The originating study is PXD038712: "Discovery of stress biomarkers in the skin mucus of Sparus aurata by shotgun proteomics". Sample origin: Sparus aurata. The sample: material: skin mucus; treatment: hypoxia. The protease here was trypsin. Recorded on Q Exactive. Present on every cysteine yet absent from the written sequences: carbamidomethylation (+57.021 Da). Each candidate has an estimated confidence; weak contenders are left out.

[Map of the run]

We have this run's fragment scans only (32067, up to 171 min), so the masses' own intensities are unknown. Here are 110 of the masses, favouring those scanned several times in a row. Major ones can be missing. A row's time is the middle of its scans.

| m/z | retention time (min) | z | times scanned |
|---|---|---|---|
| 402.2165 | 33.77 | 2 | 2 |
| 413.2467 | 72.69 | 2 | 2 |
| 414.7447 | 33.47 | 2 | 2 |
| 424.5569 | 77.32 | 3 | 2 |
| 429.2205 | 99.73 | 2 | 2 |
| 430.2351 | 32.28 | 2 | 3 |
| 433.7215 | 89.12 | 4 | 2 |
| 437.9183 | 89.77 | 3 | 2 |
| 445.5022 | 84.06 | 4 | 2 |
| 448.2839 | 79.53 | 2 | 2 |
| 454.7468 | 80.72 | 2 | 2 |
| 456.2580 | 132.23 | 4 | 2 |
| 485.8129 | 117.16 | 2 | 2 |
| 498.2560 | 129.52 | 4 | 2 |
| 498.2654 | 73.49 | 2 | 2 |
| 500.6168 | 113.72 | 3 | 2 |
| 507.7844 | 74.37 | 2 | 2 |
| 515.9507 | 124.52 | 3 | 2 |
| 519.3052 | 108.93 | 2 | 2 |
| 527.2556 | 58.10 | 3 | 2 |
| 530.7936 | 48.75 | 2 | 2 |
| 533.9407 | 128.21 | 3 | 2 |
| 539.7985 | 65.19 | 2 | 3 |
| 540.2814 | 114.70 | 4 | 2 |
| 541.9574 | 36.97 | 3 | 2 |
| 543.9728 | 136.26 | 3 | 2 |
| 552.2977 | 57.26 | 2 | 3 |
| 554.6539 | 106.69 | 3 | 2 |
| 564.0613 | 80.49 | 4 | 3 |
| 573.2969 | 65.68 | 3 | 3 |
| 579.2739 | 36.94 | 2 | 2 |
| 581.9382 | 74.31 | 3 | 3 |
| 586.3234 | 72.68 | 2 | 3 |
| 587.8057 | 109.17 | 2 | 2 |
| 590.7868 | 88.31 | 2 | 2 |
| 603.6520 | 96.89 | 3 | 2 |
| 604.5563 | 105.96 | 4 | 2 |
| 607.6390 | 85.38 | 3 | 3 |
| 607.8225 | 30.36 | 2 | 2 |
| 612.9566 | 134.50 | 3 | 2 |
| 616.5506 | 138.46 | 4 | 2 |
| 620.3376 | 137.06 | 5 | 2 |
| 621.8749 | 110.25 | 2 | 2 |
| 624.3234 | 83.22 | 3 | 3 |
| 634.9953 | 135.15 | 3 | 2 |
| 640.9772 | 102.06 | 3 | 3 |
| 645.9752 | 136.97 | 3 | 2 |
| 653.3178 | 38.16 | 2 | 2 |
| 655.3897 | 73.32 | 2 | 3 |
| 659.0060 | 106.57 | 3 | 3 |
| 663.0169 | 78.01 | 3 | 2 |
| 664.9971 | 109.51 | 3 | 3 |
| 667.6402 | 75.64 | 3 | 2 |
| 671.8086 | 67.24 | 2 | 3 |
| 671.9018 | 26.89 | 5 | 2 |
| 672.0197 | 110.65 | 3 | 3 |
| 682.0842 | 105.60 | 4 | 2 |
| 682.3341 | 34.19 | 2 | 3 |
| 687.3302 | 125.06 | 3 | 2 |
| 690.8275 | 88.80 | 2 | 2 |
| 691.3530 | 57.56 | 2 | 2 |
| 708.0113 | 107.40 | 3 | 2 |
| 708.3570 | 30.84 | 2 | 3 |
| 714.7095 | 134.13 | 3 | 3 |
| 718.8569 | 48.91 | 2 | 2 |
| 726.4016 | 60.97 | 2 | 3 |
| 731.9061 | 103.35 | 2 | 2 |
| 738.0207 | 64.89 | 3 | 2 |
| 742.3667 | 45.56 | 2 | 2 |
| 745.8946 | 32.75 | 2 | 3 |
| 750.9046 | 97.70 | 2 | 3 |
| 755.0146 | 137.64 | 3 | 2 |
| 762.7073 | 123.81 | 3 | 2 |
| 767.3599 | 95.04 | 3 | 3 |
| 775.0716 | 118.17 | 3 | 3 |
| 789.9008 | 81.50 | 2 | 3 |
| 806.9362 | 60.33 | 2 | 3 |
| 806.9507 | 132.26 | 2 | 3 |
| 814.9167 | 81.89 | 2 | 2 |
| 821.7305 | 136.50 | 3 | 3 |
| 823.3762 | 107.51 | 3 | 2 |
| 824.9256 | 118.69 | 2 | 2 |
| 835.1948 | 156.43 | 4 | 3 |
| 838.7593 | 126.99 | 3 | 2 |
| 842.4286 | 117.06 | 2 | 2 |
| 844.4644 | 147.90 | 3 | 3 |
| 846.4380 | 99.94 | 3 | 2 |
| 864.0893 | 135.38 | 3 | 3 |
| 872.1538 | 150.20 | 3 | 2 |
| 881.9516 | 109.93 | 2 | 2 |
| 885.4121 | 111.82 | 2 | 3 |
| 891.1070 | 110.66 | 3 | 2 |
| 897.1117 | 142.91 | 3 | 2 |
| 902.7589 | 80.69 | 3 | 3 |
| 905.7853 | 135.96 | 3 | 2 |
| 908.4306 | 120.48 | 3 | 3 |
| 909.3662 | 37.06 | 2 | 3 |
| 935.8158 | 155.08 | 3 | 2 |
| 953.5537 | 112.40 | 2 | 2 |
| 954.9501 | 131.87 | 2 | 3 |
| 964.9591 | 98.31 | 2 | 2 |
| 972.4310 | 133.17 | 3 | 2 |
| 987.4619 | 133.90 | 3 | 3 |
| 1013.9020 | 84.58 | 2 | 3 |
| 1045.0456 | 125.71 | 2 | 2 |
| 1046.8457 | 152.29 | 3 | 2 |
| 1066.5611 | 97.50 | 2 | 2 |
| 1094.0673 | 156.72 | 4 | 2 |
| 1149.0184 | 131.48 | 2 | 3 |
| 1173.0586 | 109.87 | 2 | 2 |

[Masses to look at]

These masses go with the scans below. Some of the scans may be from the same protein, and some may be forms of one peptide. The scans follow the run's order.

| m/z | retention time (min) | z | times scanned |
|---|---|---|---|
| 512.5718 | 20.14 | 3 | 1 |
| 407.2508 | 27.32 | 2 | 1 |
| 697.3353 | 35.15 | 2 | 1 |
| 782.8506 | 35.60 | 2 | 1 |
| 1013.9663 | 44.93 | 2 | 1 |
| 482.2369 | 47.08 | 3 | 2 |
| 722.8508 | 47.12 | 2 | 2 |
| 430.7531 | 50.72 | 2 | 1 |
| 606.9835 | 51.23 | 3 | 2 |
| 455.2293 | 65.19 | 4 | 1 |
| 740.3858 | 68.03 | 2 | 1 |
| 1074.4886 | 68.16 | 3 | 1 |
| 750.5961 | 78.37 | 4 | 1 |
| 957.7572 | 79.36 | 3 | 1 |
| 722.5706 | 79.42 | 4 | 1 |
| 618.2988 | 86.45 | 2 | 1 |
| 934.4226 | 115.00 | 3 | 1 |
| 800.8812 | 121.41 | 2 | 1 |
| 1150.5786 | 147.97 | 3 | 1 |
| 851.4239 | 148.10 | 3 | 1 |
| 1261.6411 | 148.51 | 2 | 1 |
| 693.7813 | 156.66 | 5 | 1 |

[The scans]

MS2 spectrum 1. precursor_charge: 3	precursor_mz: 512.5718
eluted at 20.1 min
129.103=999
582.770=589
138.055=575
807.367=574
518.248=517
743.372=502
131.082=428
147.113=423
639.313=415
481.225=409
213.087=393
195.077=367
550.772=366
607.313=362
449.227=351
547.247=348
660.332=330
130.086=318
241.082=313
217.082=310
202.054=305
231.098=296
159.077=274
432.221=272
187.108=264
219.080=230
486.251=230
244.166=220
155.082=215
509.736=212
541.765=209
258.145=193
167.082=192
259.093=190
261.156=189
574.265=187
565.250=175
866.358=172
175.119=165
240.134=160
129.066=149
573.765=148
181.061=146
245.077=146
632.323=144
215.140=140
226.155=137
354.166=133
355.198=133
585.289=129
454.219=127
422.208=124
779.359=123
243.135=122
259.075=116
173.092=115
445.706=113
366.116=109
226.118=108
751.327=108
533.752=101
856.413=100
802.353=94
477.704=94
Leading candidate: EELEQREAEM[+15.9949]QK (prob. 0.99)
Annotated peaks:
- 129.103: y1-H2O
- 130.086: y1-NH3
- 147.113: y1
- 231.098: a2
- 241.082: b2-H2O
- 258.145: y2-NH3
- 259.093: b2
- 354.166: b3-H2O
- 422.208: y3
- 445.706: y7-NH3^2
- 454.219: y7^2
- 486.251: y8-CH4SO^2
- 509.736: y8-NH3^2
- 518.248: y8^2
- 550.772: y9-CH4SO^2
- 573.765: y9-H2O^2
- 574.265: y9-H2O^2 13C
- 582.770: y9^2
- 607.313: y10-CH4SO^2
- 639.313: y10^2
- 751.327: y6

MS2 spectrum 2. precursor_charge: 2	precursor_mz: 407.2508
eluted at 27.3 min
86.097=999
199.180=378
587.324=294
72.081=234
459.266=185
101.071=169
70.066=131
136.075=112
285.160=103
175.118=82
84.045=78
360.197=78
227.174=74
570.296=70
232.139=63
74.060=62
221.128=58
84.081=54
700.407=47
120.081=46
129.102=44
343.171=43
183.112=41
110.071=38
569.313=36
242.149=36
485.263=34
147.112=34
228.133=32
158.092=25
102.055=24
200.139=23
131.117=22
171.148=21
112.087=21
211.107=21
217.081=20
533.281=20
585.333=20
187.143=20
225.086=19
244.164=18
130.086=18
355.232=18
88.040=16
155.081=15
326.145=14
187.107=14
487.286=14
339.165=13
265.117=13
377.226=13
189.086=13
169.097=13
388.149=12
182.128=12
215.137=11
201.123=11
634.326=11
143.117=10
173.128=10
Leading candidate: LLQVQGR (prob. 0.99)
Annotated peaks:
- 72.081: immonium V
- 84.045: immonium Q-NH3
- 86.097: immonium L/I
- 101.071: immonium Q
- 112.087: immonium R-NH3
- 158.092: y1-NH3
- 175.118: y1
- 199.180: a2
- 200.139: internal-QV-CO
- 227.174: b2
- 228.133: internal-QV
- 232.139: y2
- 242.149: internal-LQ
- 343.171: y3-NH3
- 355.232: b3
- 360.197: y3
- 459.266: y4
- 570.296: y5-NH3
- 587.324: y5
- 700.407: y6

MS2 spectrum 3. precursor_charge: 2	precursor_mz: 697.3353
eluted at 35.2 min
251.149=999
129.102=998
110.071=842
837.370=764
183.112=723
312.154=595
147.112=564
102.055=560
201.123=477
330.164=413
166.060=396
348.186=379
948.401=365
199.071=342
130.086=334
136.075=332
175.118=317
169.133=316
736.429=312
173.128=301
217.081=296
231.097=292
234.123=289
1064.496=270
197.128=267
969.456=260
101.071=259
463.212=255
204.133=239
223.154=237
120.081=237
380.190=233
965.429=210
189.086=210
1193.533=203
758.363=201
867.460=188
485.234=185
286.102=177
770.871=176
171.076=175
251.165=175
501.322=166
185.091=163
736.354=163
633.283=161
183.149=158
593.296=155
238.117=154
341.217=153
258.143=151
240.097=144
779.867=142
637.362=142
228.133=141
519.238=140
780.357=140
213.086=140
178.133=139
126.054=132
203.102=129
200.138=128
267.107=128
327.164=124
Leading candidate: VTEVQGFNDEQK (prob. 0.99)
Annotated peaks:
- 101.071: immonium Q
- 102.055: immonium E
- 120.081: immonium F
- 129.102: y1-H2O
- 130.086: y1-NH3
- 147.112: y1
- 173.128: a2
- 183.112: b2-H2O
- 201.123: b2
- 258.143: y2-NH3
- 312.154: b3-H2O
- 330.164: b3
- 519.238: y4
- 633.283: y5
- 780.357: y6
- 837.370: y7
- 948.401: y8-NH3
- 965.429: y8
- 1064.496: y9
- 1193.533: y10

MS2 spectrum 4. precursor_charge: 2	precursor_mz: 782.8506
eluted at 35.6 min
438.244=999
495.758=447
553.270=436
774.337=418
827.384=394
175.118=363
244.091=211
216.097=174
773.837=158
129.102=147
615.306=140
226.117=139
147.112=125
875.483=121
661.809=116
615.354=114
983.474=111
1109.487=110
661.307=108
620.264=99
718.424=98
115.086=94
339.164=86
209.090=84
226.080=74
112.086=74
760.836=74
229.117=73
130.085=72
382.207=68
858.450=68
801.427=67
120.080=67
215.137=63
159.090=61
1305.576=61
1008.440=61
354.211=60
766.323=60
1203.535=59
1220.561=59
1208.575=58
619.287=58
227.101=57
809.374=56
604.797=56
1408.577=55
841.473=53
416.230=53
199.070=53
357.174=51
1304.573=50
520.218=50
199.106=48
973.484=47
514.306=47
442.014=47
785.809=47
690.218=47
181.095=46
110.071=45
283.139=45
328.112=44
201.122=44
Leading candidate: NETDDDGWTTVRR (prob. 0.99)
Annotated peaks:
- 112.086: immonium R-NH3
- 159.090: immonium W
- 175.118: y1
- 201.122: internal-TV
- 216.097: a2
- 226.080: b2-H2O
- 244.091: b2
- 328.112: b3-NH3
- 438.244: y7^2
- 495.758: y8^2
- 514.306: y4-NH3
- 553.270: y9^2
- 615.354: y5-NH3
- 661.307: y11^2
- 661.809: y11^2 13C
- 690.218: b6
- 773.837: parent-H2O^2
- 774.337: parent-NH3^2
- 801.427: y6-NH3
- 858.450: y7-NH3
- 875.483: y7
- 973.484: y8-NH3
- 1203.535: y10-NH3
- 1220.561: y10
- 1304.573: y11-NH3
- 1305.576: y11-NH3 13C

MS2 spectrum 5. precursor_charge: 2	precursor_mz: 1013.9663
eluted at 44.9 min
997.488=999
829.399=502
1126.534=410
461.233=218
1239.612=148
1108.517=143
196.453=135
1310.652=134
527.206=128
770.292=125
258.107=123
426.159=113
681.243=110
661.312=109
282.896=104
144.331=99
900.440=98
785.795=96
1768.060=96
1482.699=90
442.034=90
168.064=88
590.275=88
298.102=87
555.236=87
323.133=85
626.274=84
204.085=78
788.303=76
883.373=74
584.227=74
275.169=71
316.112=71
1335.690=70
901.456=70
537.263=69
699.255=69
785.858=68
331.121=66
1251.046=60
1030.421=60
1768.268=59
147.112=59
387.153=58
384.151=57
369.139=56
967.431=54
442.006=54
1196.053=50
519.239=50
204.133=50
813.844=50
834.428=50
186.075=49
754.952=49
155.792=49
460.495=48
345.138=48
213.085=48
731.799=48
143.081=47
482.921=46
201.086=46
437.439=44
Leading candidate: EGEAGTGDAIEPAPAAEGEAGK (prob. 0.99)
Annotated peaks:
- 143.081: internal-AA
- 147.112: y1
- 201.086: internal-EA
- 204.133: y2
- 258.107: internal-GEA
- 275.169: y3
- 298.102: b3-H2O
- 316.112: b3
- 331.121: internal-GTGD
- 345.138: internal-TGDA
- 369.139: b4-H2O
- 387.153: b4
- 426.159: b5-H2O
- 461.233: y5
- 527.206: b6-H2O
- 537.263: internal-PAPAAE
- 555.236: internal-PAAEGE
- 584.227: b7-H2O
- 590.275: y6
- 661.312: y7
- 699.255: b8-H2O
- 770.292: b9-H2O
- 788.303: b9
- 829.399: y9
- 883.373: b10-H2O
- 900.440: y10
- 997.488: y11
- 1030.421: b11
- 1108.517: y12-H2O
- 1126.534: y12
- 1239.612: y13
- 1310.652: y14
- 1482.699: y16

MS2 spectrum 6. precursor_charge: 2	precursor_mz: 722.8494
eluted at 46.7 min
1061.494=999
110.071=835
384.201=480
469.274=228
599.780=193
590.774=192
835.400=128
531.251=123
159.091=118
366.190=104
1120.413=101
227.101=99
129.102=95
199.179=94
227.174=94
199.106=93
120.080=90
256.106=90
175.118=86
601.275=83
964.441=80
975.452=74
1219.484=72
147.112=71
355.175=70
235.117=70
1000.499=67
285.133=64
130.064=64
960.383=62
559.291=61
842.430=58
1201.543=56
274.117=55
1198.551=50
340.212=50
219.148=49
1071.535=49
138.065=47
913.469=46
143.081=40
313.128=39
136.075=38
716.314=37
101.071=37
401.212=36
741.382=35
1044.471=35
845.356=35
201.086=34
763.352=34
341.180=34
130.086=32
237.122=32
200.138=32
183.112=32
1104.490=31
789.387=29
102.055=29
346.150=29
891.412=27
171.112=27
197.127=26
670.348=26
Leading candidate: VFHPEFEQAGQR (prob. 0.99)
Annotated peaks:
- 101.071: immonium Q
- 102.055: immonium E
- 110.071: immonium H
- 120.080: immonium F
- 175.118: y1
- 199.106: internal-PE-CO
- 219.148: a2
- 227.101: internal-PE
- 235.117: internal-HP
- 285.133: internal-FH
- 366.190: b3-H2O
- 384.201: b3
- 531.251: y9^2
- 559.291: y5
- 590.774: y10-H2O^2
- 599.780: y10^2
- 835.400: y7
- 964.441: y8
- 1044.471: y9-NH3
- 1061.494: y9
- 1198.551: y10
Another precursor seems to contribute: WSVASATASNPPQK (2+), giving y1 147.112, b2 274.117, y4 469.274, y6 670.348, y7 741.382, y8 842.430, y9 913.469, b10 975.452, y10 1000.499, y11 1071.535

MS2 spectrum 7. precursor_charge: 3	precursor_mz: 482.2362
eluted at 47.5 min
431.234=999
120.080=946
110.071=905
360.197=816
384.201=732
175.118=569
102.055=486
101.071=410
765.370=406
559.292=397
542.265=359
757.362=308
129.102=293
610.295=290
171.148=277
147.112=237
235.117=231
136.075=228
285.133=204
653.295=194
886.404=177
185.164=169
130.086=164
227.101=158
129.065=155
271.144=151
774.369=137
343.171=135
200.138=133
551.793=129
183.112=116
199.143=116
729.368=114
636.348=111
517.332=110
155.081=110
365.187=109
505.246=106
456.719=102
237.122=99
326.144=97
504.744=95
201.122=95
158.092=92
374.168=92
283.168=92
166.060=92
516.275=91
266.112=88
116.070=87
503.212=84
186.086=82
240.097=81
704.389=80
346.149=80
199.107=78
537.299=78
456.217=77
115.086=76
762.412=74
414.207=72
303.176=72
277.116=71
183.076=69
The same neutral mass as scan 6, in a different charge state. Shared peaks include that scan's b3, y1 and y5.
Leading candidate: VFHPEFEQAGQR (prob. 0.99)
Annotated peaks:
- 101.071: immonium Q
- 102.055: immonium E
- 110.071: immonium H
- 120.080: immonium F
- 129.065: internal-AG
- 158.092: y1-NH3
- 175.118: y1
- 186.086: internal-GQ
- 199.107: internal-PE-CO
- 227.101: internal-PE
- 235.117: internal-HP
- 277.116: internal-EF
- 285.133: internal-FH
- 303.176: y2
- 343.171: y3-NH3
- 360.197: y3
- 374.168: internal-PEF
- 384.201: b3
- 414.207: y4-NH3
- 431.234: y4
- 503.212: internal-PEFE
- 542.265: y5-NH3
- 559.292: y5
- 610.295: b5
- 729.368: a6
- 757.362: b6
- 886.404: b7

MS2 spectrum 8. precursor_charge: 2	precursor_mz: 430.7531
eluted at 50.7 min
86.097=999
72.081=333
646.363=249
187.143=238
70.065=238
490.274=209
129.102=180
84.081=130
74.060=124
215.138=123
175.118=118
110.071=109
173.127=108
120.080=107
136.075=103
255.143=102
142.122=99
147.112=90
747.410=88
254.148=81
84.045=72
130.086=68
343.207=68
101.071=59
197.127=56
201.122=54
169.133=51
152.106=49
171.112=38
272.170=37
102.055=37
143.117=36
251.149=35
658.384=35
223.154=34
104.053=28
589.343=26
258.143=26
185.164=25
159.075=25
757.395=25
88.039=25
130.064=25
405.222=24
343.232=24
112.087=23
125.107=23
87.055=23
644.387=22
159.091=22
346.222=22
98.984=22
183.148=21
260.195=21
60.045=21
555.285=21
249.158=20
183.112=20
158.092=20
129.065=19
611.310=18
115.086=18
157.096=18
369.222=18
Leading candidate: LTGVFAPR (prob. 0.90); alternatively LPSPPPPR (prob. 0.05)
The fragments do not clearly separate these candidates.
Annotated peaks under the best match:
- 70.065: immonium P
- 72.081: immonium V
- 74.060: immonium T
- 86.097: immonium L/I
- 112.087: immonium R-NH3
- 120.080: immonium F
- 129.102: internal-GV-CO
- 157.096: internal-GV
- 158.092: y1-NH3
- 159.075: internal-TG
- 175.118: y1
- 187.143: a2
- 197.127: b2-H2O
- 215.138: b2
- 254.148: b3-H2O
- 255.143: y2-NH3
- 258.143: internal-TGV
- 272.170: y2
- 343.207: y3
- 490.274: y4
- 589.343: y5
- 646.363: y6
- 747.410: y7

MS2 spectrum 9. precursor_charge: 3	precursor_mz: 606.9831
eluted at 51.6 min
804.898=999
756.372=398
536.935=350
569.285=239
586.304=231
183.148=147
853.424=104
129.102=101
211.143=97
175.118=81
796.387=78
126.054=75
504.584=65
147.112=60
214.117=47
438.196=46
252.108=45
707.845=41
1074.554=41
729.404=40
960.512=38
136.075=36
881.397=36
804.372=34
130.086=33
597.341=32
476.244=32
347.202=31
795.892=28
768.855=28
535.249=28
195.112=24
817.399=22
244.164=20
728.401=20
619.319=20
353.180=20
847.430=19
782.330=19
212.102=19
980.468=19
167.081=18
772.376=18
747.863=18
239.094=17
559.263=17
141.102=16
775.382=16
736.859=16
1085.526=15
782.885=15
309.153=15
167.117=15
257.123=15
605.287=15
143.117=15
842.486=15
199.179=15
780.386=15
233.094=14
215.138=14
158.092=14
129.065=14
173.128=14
Leading candidate: IPPPNEPREAIEETAR (prob. 0.99)
Annotated peaks:
- 158.092: y1-NH3
- 167.117: internal-PP-CO
- 175.118: y1
- 183.148: a2
- 195.112: internal-PP
- 211.143: b2
- 212.102: internal-PN
- 309.153: internal-PPN
- 347.202: y3
- 438.196: internal-PPNE
- 476.244: y4
- 504.584: y13^3
- 535.249: internal-PPPNE
- 536.935: y14^3
- 569.285: y15^3
- 586.304: y10^2
- 605.287: y5
- 707.845: y12^2
- 747.863: y13-NH3^2
- 756.372: y13^2
- 772.376: y7-NH3
- 795.892: y14-H2O^2
- 796.387: y14-NH3^2
- 804.898: y14^2
- 853.424: y15^2
- 1074.554: y9

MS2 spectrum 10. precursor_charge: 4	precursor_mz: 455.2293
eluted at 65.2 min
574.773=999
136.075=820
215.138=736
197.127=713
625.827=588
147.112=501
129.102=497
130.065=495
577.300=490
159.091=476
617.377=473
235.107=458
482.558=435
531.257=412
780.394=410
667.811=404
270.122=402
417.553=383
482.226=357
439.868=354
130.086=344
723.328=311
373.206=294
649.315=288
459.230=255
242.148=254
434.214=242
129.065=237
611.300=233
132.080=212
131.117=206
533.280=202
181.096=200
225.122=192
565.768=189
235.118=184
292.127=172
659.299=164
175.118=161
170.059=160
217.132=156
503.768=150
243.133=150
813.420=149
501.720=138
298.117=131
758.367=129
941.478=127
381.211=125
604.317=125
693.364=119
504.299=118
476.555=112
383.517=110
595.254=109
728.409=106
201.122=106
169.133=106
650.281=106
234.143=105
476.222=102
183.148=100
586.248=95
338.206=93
Leading candidate: EIIQWSGSHSNRFEK (prob. 0.99)
Annotated peaks:
- 129.102: y1-H2O
- 130.086: y1-NH3
- 147.112: y1
- 159.091: immonium W
- 215.138: a2
- 225.122: b2-H2O
- 243.133: b2
- 338.206: b3-H2O
- 383.517: y10^3
- 459.230: y7^2
- 531.257: y9^2
- 565.768: y10-H2O^2
- 574.773: y10^2
- 659.299: y11-NH3^2
- 667.811: y11^2
- 693.364: y5
- 723.328: y12-NH3^2
- 780.394: y6

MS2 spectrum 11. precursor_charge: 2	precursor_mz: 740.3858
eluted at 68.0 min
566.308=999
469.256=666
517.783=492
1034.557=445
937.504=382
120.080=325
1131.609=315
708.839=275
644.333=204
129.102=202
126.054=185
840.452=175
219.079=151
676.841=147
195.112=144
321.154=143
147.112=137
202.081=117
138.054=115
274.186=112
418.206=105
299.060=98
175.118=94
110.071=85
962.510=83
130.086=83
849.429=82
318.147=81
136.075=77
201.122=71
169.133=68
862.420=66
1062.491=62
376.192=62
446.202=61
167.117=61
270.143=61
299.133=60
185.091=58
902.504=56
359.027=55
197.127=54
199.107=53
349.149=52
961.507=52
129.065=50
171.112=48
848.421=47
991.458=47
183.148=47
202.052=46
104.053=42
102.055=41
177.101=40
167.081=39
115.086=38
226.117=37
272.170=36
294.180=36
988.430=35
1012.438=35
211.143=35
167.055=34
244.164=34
Leading candidate: SGGFPPPPVPSTPSR (prob. 0.99)
Annotated peaks:
- 120.080: immonium F
- 167.081: internal-PS-H2O
- 167.117: internal-PP-CO
- 169.133: internal-PV-CO
- 171.112: internal-TP-CO
- 175.118: y1
- 185.091: internal-PS
- 195.112: internal-PP
- 197.127: internal-PV
- 199.107: internal-TP
- 202.081: b3
- 294.180: internal-PPV
- 321.154: a4
- 349.149: b4
- 418.206: a5
- 446.202: b5
- 469.256: y9^2
- 517.783: y10^2
- 566.308: y11^2
- 644.333: y6
- 840.452: y8
- 937.504: y9
- 1034.557: y10
- 1131.609: y11

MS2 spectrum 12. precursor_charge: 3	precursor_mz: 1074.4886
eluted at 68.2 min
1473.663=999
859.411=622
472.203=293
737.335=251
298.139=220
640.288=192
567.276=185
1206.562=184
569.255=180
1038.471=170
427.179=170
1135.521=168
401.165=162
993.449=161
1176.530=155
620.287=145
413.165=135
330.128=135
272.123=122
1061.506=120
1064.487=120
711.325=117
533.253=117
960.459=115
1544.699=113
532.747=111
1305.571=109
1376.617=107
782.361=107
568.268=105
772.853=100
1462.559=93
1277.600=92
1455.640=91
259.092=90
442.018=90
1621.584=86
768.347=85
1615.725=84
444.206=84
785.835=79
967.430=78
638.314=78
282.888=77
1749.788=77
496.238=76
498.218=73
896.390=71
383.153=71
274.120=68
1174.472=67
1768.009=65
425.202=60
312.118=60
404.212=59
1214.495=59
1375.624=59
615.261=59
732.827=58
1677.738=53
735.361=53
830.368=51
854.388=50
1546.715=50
Leading candidate: AAEEAPPTEAAPAEEAAAAPAEDTTPAASEGEAK (prob. 0.99)
Annotated peaks:
- 259.092: internal-EE
- 272.123: b3
- 298.139: internal-EAP
- 312.118: internal-AEE-H2O
- 330.128: internal-AEE
- 383.153: b4-H2O
- 401.165: b4
- 404.212: y4
- 413.165: internal-PAED
- 425.202: internal-PPTE
- 427.179: internal-EEAP
- 444.206: a5
- 472.203: b5
- 496.238: internal-PPTEA
- 498.218: internal-PAEEA
- 533.253: y5
- 567.276: internal-PPTEAA
- 569.255: b6
- 615.261: internal-PAEDTT
- 620.287: y6
- 737.335: y15^2
- 772.853: y16^2
- 859.411: y9
- 896.390: b9
- 960.459: y10
- 967.430: b10
- 1038.471: b11
- 1061.506: y11
- 1135.521: b12
- 1176.530: y12
- 1206.562: b13
- 1305.571: y13
- 1375.624: y29^2
- 1376.617: y14
- 1455.640: y15-H2O
- 1473.663: y15
- 1544.699: y16
- 1615.725: y17
- 1677.738: b18

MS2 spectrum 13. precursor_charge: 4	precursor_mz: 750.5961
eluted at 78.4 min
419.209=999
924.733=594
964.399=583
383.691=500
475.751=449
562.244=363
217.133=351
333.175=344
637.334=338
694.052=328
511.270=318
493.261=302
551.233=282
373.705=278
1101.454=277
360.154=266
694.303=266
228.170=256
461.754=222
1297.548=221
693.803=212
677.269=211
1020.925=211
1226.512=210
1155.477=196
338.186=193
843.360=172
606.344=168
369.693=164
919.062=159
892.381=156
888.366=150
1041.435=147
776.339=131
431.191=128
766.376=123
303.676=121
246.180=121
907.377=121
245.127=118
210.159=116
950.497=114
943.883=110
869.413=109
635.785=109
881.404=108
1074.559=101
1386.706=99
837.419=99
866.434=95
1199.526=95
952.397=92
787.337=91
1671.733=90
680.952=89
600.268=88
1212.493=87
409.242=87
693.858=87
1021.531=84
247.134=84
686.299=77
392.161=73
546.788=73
Leading candidate: KVPFDASTLHQSDAMAAQHGMVDGGDGEK (prob. 0.99)
Annotated peaks:
- 210.159: b2-H2O
- 228.170: b2
- 333.175: y3
- 360.154: internal-PFD
- 431.191: internal-PFDA
- 551.233: y11^2
- 562.244: y6
- 677.269: y7
- 680.952: y20^3
- 686.299: y14^2
- 693.803: y27^4
- 694.052: y27^4 13C
- 694.303: y27^4 13C2
- 776.339: y8
- 787.337: y16^2
- 843.360: y25^3
- 888.366: y18^2
- 892.381: y26^3
- 907.377: y9
- 924.733: y27^3
- 943.883: y19-NH3^2
- 952.397: y19^2
- 964.399: y10
- 1020.925: y20^2
- 1101.454: y11
- 1212.493: y12-NH3

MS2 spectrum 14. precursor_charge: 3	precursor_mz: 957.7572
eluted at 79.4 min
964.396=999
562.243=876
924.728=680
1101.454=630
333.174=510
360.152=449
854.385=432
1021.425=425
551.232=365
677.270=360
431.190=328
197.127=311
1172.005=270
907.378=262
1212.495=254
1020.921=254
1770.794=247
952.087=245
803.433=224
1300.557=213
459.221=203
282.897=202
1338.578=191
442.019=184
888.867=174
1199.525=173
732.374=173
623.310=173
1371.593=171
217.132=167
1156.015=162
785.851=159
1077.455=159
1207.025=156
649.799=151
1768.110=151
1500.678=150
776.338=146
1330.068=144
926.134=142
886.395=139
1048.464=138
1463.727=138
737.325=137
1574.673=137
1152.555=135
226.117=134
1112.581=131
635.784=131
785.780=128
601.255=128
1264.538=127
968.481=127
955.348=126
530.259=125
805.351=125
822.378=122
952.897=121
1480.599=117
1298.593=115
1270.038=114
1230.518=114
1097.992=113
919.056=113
Compared with scan 13, the neutral mass is about 128.11 Da lighter. The peaks in common include that scan's y7, y8, y9, y10, y11, y11^2, y20^2 and y27^3.
Leading candidate: VPFDASTLHQSDAMAAQHGMVDGGDGEK (prob. 0.99)
Annotated peaks:
- 197.127: b2
- 333.174: y3
- 360.152: internal-PFD
- 431.190: internal-PFDA
- 459.221: b4
- 530.259: b5
- 551.232: y11^2
- 562.243: y6
- 649.799: b12^2
- 677.270: y7
- 776.338: y8
- 907.378: y9
- 924.728: y27^3
- 952.087: parent-NH3^3
- 964.396: y10
- 968.481: b9
- 1020.921: y20^2
- 1021.425: y20^2 13C
- 1048.464: b20^2
- 1077.455: y21^2
- 1097.992: b21^2
- 1101.454: y11
- 1207.025: y24^2
- 1212.495: y12-NH3
- 1264.538: y25^2
- 1270.038: b25^2
- 1298.593: b12
- 1300.557: y13
- 1371.593: y14
- 1500.678: b14
- 1770.794: b17

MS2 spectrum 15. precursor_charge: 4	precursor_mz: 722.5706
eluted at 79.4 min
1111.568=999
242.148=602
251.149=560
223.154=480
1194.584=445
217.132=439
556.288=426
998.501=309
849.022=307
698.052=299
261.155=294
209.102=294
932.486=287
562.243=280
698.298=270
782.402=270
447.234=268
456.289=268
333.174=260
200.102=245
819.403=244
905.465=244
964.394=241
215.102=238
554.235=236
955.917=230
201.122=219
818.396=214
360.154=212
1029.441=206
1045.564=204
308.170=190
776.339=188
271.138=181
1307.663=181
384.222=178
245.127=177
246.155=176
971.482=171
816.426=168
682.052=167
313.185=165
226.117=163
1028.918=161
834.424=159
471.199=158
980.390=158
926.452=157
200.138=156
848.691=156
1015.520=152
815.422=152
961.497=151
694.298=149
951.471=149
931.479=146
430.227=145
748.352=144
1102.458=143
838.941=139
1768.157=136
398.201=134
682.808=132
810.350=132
Compared with scan 14, the neutral mass is about 16.00 Da heavier. The peaks in common include scan 14's y3, y6 and y8. Moved by the same mass, divided by the ion's charge: scan 14's y10 to 980.390, y20^2 to 1028.918.
Leading candidate: VPFDASTLHQSDAMAAQHGM[+15.9949]VDGGDGEK (prob. 0.80); alternatively VPFDASTLHQSDAM[+15.9949]AAQHGMVDGGDGEK (prob. 0.05)
Positional isomers that this scan does not fully resolve.
Annotated peaks under the best match:
- 333.174: y3
- 562.243: y6
- 694.298: y14^2
- 776.339: y8
- 810.350: y24^3
- 848.691: y25^3
- 849.022: y25^3 13C
- 980.390: y10
- 1028.918: y20^2

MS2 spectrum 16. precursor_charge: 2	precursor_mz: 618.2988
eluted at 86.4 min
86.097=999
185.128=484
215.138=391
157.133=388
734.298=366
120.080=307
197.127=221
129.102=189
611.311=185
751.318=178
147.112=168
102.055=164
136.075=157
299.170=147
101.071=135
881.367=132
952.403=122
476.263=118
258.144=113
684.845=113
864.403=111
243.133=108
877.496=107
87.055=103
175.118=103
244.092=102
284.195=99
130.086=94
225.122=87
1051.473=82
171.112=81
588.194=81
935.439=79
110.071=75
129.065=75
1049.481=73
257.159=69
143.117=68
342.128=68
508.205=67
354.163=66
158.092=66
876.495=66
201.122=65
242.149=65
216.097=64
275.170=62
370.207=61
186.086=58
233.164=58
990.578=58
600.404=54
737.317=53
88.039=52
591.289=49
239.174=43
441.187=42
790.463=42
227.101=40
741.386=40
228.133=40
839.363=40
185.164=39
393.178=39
Leading candidate: IAVAFPEDMDK (prob. 0.90)
Annotated peaks:
- 86.097: immonium L/I
- 88.039: immonium D
- 102.055: immonium E
- 120.080: immonium F
- 129.102: y1-H2O
- 130.086: y1-NH3
- 143.117: internal-AV-CO
- 147.112: y1
- 157.133: a2
- 171.112: internal-AV
- 185.128: b2
- 227.101: internal-PE
- 242.149: internal-AVA
- 284.195: b3
- 342.128: internal-PED
- 393.178: y3
- 441.187: y7^2
- 508.205: y4
- 588.194: internal-PEDMD
- 734.298: y6
- 881.367: y7
- 952.403: y8
- 1051.473: y9

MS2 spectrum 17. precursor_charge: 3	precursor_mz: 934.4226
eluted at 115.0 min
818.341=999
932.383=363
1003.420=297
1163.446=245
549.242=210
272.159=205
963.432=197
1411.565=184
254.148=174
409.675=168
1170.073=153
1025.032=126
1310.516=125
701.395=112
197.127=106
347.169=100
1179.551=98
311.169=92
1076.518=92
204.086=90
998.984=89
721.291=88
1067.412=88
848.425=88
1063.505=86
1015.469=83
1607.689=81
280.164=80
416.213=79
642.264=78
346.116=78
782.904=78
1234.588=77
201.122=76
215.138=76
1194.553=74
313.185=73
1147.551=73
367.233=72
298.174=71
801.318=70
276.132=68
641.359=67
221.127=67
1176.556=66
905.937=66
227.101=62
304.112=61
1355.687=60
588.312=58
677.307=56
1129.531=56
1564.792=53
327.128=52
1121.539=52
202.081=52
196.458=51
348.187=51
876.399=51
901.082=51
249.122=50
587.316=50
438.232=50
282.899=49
Leading candidate: GITIGYGTTENSPVTFCANPGDNMER (prob. 0.90)
Annotated peaks:
- 197.127: internal-PV
- 201.122: internal-VT
- 202.081: internal-NS
- 215.138: internal-IT
- 221.127: internal-TF-CO
- 249.122: internal-TF
- 254.148: b3-H2O
- 272.159: b3
- 280.164: internal-PVT-H2O
- 298.174: internal-PVT
- 346.116: internal-CAN
- 348.187: internal-VTF
- 367.233: b4-H2O
- 409.675: y7^2
- 549.242: y4
- 587.316: b6-H2O
- 721.291: y6
- 801.318: y7-NH3
- 818.341: y7
- 932.383: y8
- 1003.420: y9
- 1163.446: y10
- 1176.556: b12-H2O
- 1194.553: b12
- 1310.516: y11
- 1411.565: y12
- 1607.689: y14

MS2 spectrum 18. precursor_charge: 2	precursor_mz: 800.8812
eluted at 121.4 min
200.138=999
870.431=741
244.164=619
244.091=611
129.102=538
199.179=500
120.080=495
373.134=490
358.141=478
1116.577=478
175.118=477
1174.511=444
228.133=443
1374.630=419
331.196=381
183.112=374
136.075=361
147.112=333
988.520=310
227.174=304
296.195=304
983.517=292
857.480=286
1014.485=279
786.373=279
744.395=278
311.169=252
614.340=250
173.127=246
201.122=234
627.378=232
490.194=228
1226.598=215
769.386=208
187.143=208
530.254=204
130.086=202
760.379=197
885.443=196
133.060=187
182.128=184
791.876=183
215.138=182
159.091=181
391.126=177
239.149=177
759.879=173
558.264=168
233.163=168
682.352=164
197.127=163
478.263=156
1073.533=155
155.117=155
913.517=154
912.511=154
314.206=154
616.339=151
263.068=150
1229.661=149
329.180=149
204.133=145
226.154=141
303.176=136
Leading candidate: QVM[+15.9949]DQITSGFFSPK (prob. 0.90)
Annotated peaks:
- 120.080: immonium F
- 129.102: y1-H2O
- 130.086: y1-NH3
- 147.112: y1
- 200.138: a2
- 226.154: y2-H2O
- 228.133: b2
- 244.164: y2
- 311.169: b3-CH4SO
- 331.196: y3
- 358.141: b3-NH3
- 391.126: internal-M[+15.9949]DQ
- 478.263: y4
- 490.194: b4
- 682.352: y6
- 769.386: y7
- 791.876: parent-H2O^2
- 870.431: y8
- 983.517: y9
- 1226.598: y11

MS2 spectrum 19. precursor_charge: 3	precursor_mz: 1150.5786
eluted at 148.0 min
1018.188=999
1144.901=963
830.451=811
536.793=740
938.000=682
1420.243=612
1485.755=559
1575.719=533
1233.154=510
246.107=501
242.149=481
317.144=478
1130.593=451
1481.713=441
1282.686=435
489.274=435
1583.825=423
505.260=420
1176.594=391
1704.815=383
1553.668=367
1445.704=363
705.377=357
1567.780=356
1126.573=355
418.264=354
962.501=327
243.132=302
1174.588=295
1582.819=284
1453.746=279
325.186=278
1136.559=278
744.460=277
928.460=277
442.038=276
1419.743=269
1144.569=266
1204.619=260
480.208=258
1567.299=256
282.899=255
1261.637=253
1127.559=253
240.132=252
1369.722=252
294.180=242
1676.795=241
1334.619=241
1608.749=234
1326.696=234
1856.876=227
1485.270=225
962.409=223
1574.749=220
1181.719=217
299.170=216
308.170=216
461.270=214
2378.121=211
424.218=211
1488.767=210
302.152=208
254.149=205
Leading candidate: APNDFNLRDFNVGDYIQAVLDRNLAENISR (prob. 0.60)
Annotated peaks:
- 299.170: internal-QAV
- 489.274: y4
- 536.793: y9^2
- 928.460: b8
- 938.000: y16^2
- 1130.593: y20^2
- 1144.569: parent-H2O^3
- 1144.901: parent-NH3^3
- 1261.637: y22^2
- 1282.686: y11-H2O
- 1453.746: y13-NH3
- 1575.719: b14
- 2378.121: b21

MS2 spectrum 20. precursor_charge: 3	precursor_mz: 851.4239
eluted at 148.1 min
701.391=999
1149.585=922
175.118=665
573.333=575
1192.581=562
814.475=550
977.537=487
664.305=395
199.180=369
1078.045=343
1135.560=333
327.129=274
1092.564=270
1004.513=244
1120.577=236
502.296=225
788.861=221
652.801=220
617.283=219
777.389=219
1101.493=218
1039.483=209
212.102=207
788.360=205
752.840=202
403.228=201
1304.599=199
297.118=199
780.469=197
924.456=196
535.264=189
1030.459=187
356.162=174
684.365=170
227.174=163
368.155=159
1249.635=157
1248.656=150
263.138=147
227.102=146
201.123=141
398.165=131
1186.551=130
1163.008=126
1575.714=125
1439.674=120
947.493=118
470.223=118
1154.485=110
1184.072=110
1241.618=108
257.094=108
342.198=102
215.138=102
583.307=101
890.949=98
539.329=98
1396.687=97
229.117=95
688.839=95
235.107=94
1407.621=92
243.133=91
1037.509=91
Leading candidate: APNDFNLRDFNVGDYIQAVLDR (prob. 0.99)
Annotated peaks:
- 175.118: y1
- 201.123: internal-LD-CO
- 212.102: internal-PN
- 229.117: internal-LD
- 327.129: internal-PND
- 342.198: y6-H2O^2
- 398.165: b4
- 403.228: y3
- 502.296: y4
- 573.333: y5
- 652.801: b11^2
- 684.365: y6-NH3
- 701.391: y6
- 788.360: b14^2
- 788.861: b14^2 13C
- 814.475: y7
- 890.949: y15^2
- 947.493: y16^2
- 977.537: y8
- 1004.513: y17^2
- 1078.045: y18^2
- 1092.564: y9
- 1135.560: y19^2
- 1149.585: y10
- 1184.072: y20-NH3^2
- 1192.581: y20^2
- 1248.656: y11
- 1304.599: b11
- 1575.714: b14

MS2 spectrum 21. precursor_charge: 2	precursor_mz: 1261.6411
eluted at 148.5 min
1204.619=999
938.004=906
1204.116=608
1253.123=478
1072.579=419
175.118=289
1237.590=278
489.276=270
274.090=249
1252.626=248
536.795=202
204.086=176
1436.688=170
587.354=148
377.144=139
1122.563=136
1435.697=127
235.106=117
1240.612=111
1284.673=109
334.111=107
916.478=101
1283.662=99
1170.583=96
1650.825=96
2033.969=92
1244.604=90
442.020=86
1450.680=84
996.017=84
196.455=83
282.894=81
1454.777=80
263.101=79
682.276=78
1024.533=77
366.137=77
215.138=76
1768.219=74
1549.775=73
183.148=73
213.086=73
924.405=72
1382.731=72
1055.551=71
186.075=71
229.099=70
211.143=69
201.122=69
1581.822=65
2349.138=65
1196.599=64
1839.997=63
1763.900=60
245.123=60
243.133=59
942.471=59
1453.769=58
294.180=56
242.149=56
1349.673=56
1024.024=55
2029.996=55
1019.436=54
Leading candidate: DFNVGDYIQAVLDRNLAENISR (prob. 0.90)
Annotated peaks:
- 175.118: y1
- 201.122: internal-IS
- 235.106: a2
- 242.149: internal-IQ
- 245.123: y2-NH3
- 263.101: b2
- 377.144: b3
- 489.276: y4
- 916.478: y8
- 924.405: b8
- 938.004: y16^2
- 1024.024: y18^2
- 1024.533: y18^2 13C
- 1055.551: y9-NH3
- 1072.579: y9
- 1170.583: y10-NH3
- 1204.116: y21^2
- 1204.619: y21^2 13C
- 1252.626: parent-H2O^2
- 1253.123: parent-NH3^2
- 1283.662: y11-NH3
- 1284.673: y11-NH3 13C
- 1382.731: y12-NH3
- 1450.680: b13
- 1453.769: y13-NH3
- 1454.777: y13-NH3 13C
- 1581.822: y14-NH3
- 2033.969: b18

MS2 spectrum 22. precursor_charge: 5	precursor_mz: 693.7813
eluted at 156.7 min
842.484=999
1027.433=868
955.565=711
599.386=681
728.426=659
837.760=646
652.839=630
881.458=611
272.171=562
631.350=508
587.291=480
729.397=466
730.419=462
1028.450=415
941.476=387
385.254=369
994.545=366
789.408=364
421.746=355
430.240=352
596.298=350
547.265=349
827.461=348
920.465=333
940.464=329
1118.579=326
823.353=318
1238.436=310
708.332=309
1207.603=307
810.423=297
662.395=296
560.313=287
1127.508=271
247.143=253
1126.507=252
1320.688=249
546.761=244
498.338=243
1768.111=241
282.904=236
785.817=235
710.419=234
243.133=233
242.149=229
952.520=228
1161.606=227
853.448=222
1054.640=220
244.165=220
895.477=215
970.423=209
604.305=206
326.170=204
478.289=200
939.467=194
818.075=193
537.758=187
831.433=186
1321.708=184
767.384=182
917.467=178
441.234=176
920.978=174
Leading candidate: RTFAYTNHTVLPEALERWPVELLETLLPR (prob. 0.90)
Annotated peaks:
- 272.171: y2
- 326.170: internal-PVE
- 385.254: y3
- 498.338: y4
- 537.758: b9-H2O^2
- 546.761: b9^2
- 587.291: b10-H2O^2
- 596.298: b10^2
- 599.386: y5
- 652.839: b11^2
- 710.419: y6-H2O
- 728.426: y6
- 837.760: b21^3

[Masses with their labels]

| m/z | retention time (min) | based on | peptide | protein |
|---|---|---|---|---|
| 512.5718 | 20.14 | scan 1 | EELEQREAEM[+15.9949]QK | EIF3A |
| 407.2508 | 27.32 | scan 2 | LLQVQGR | GSN |
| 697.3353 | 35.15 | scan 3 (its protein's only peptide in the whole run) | VTEVQGFNDEQK | NACHT domain-containing protein (A0A671UZ28) (rests on one peptide) |
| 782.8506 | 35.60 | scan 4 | NETDDDGWTTVRR | EIF3A |
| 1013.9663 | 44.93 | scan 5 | EGEAGTGDAIEPAPAAEGEAGK | marcksl1a |
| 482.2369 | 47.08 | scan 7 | VFHPEFEQAGQR | GSN |
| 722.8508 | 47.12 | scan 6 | VFHPEFEQAGQR | GSN |
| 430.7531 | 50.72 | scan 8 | LTGVFAPR | - |
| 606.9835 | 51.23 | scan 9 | IPPPNEPREAIEETAR | PYGL |
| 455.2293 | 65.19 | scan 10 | EIIQWSGSHSNRFEK | GSN |
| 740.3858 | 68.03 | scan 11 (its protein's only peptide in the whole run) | SGGFPPPPVPSTPSR | WAS (rests on one peptide) |
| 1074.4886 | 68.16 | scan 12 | AAEEAPPTEAAPAEEAAAAPAEDTTPAASEGEAK | marcksl1a |
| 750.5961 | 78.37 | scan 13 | KVPFDASTLHQSDAMAAQHGMVDGGDGEK | GSN |
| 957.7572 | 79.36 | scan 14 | VPFDASTLHQSDAMAAQHGMVDGGDGEK | GSN |
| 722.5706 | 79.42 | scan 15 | VPFDASTLHQSDAMAAQHGM[+15.9949]VDGGDGEK (site uncertain) | GSN |
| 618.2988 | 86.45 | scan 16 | IAVAFPEDMDK | PYGL |
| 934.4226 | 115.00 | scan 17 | GITIGYGTTENSPVTFCANPGDNMER | ACSF2 |
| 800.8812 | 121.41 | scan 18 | QVM[+15.9949]DQITSGFFSPK | PYGL |
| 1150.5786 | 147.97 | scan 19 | APNDFNLRDFNVGDYIQAVLDRNLAENISR (uncertain) | PYGL, if the peptide is right |
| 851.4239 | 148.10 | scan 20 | APNDFNLRDFNVGDYIQAVLDR | PYGL |
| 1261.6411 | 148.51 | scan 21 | DFNVGDYIQAVLDRNLAENISR | PYGL |
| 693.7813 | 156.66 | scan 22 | RTFAYTNHTVLPEALERWPVELLETLLPR | PYGL |

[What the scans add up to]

- Scans 1 and 4: 2 peptides of Eukaryotic translation initiation factor 3 subunit A (EIF3A, A0A671XTV4). These scans cover residues 592-603 and 1219-1231 of its 1231 residues.
- Scans 2, 6, 7, 10, 13, 14 and 15: 5 peptides of Gelsolin (GSN, A0A671U3D8). These scans cover residues 55-66, 190-196, 224-238 and 424-452 of its 784 residues.
- Scans 5 and 12: 2 peptides of MARCKS-like 1a (marcksl1a, A0A671WFJ7). These scans cover residues 63-84 and 175-208 of its 210 residues.
- Scans 9, 16, 18, 20, 21 and 22: 6 peptides of Alpha-1,4 glucan phosphorylase (PYGL, A0A671WEA0). These scans cover residues 249-278, 369-397, 413-423, 739-752 and 833-848 of its 853 residues. Scan 19 may belong here too.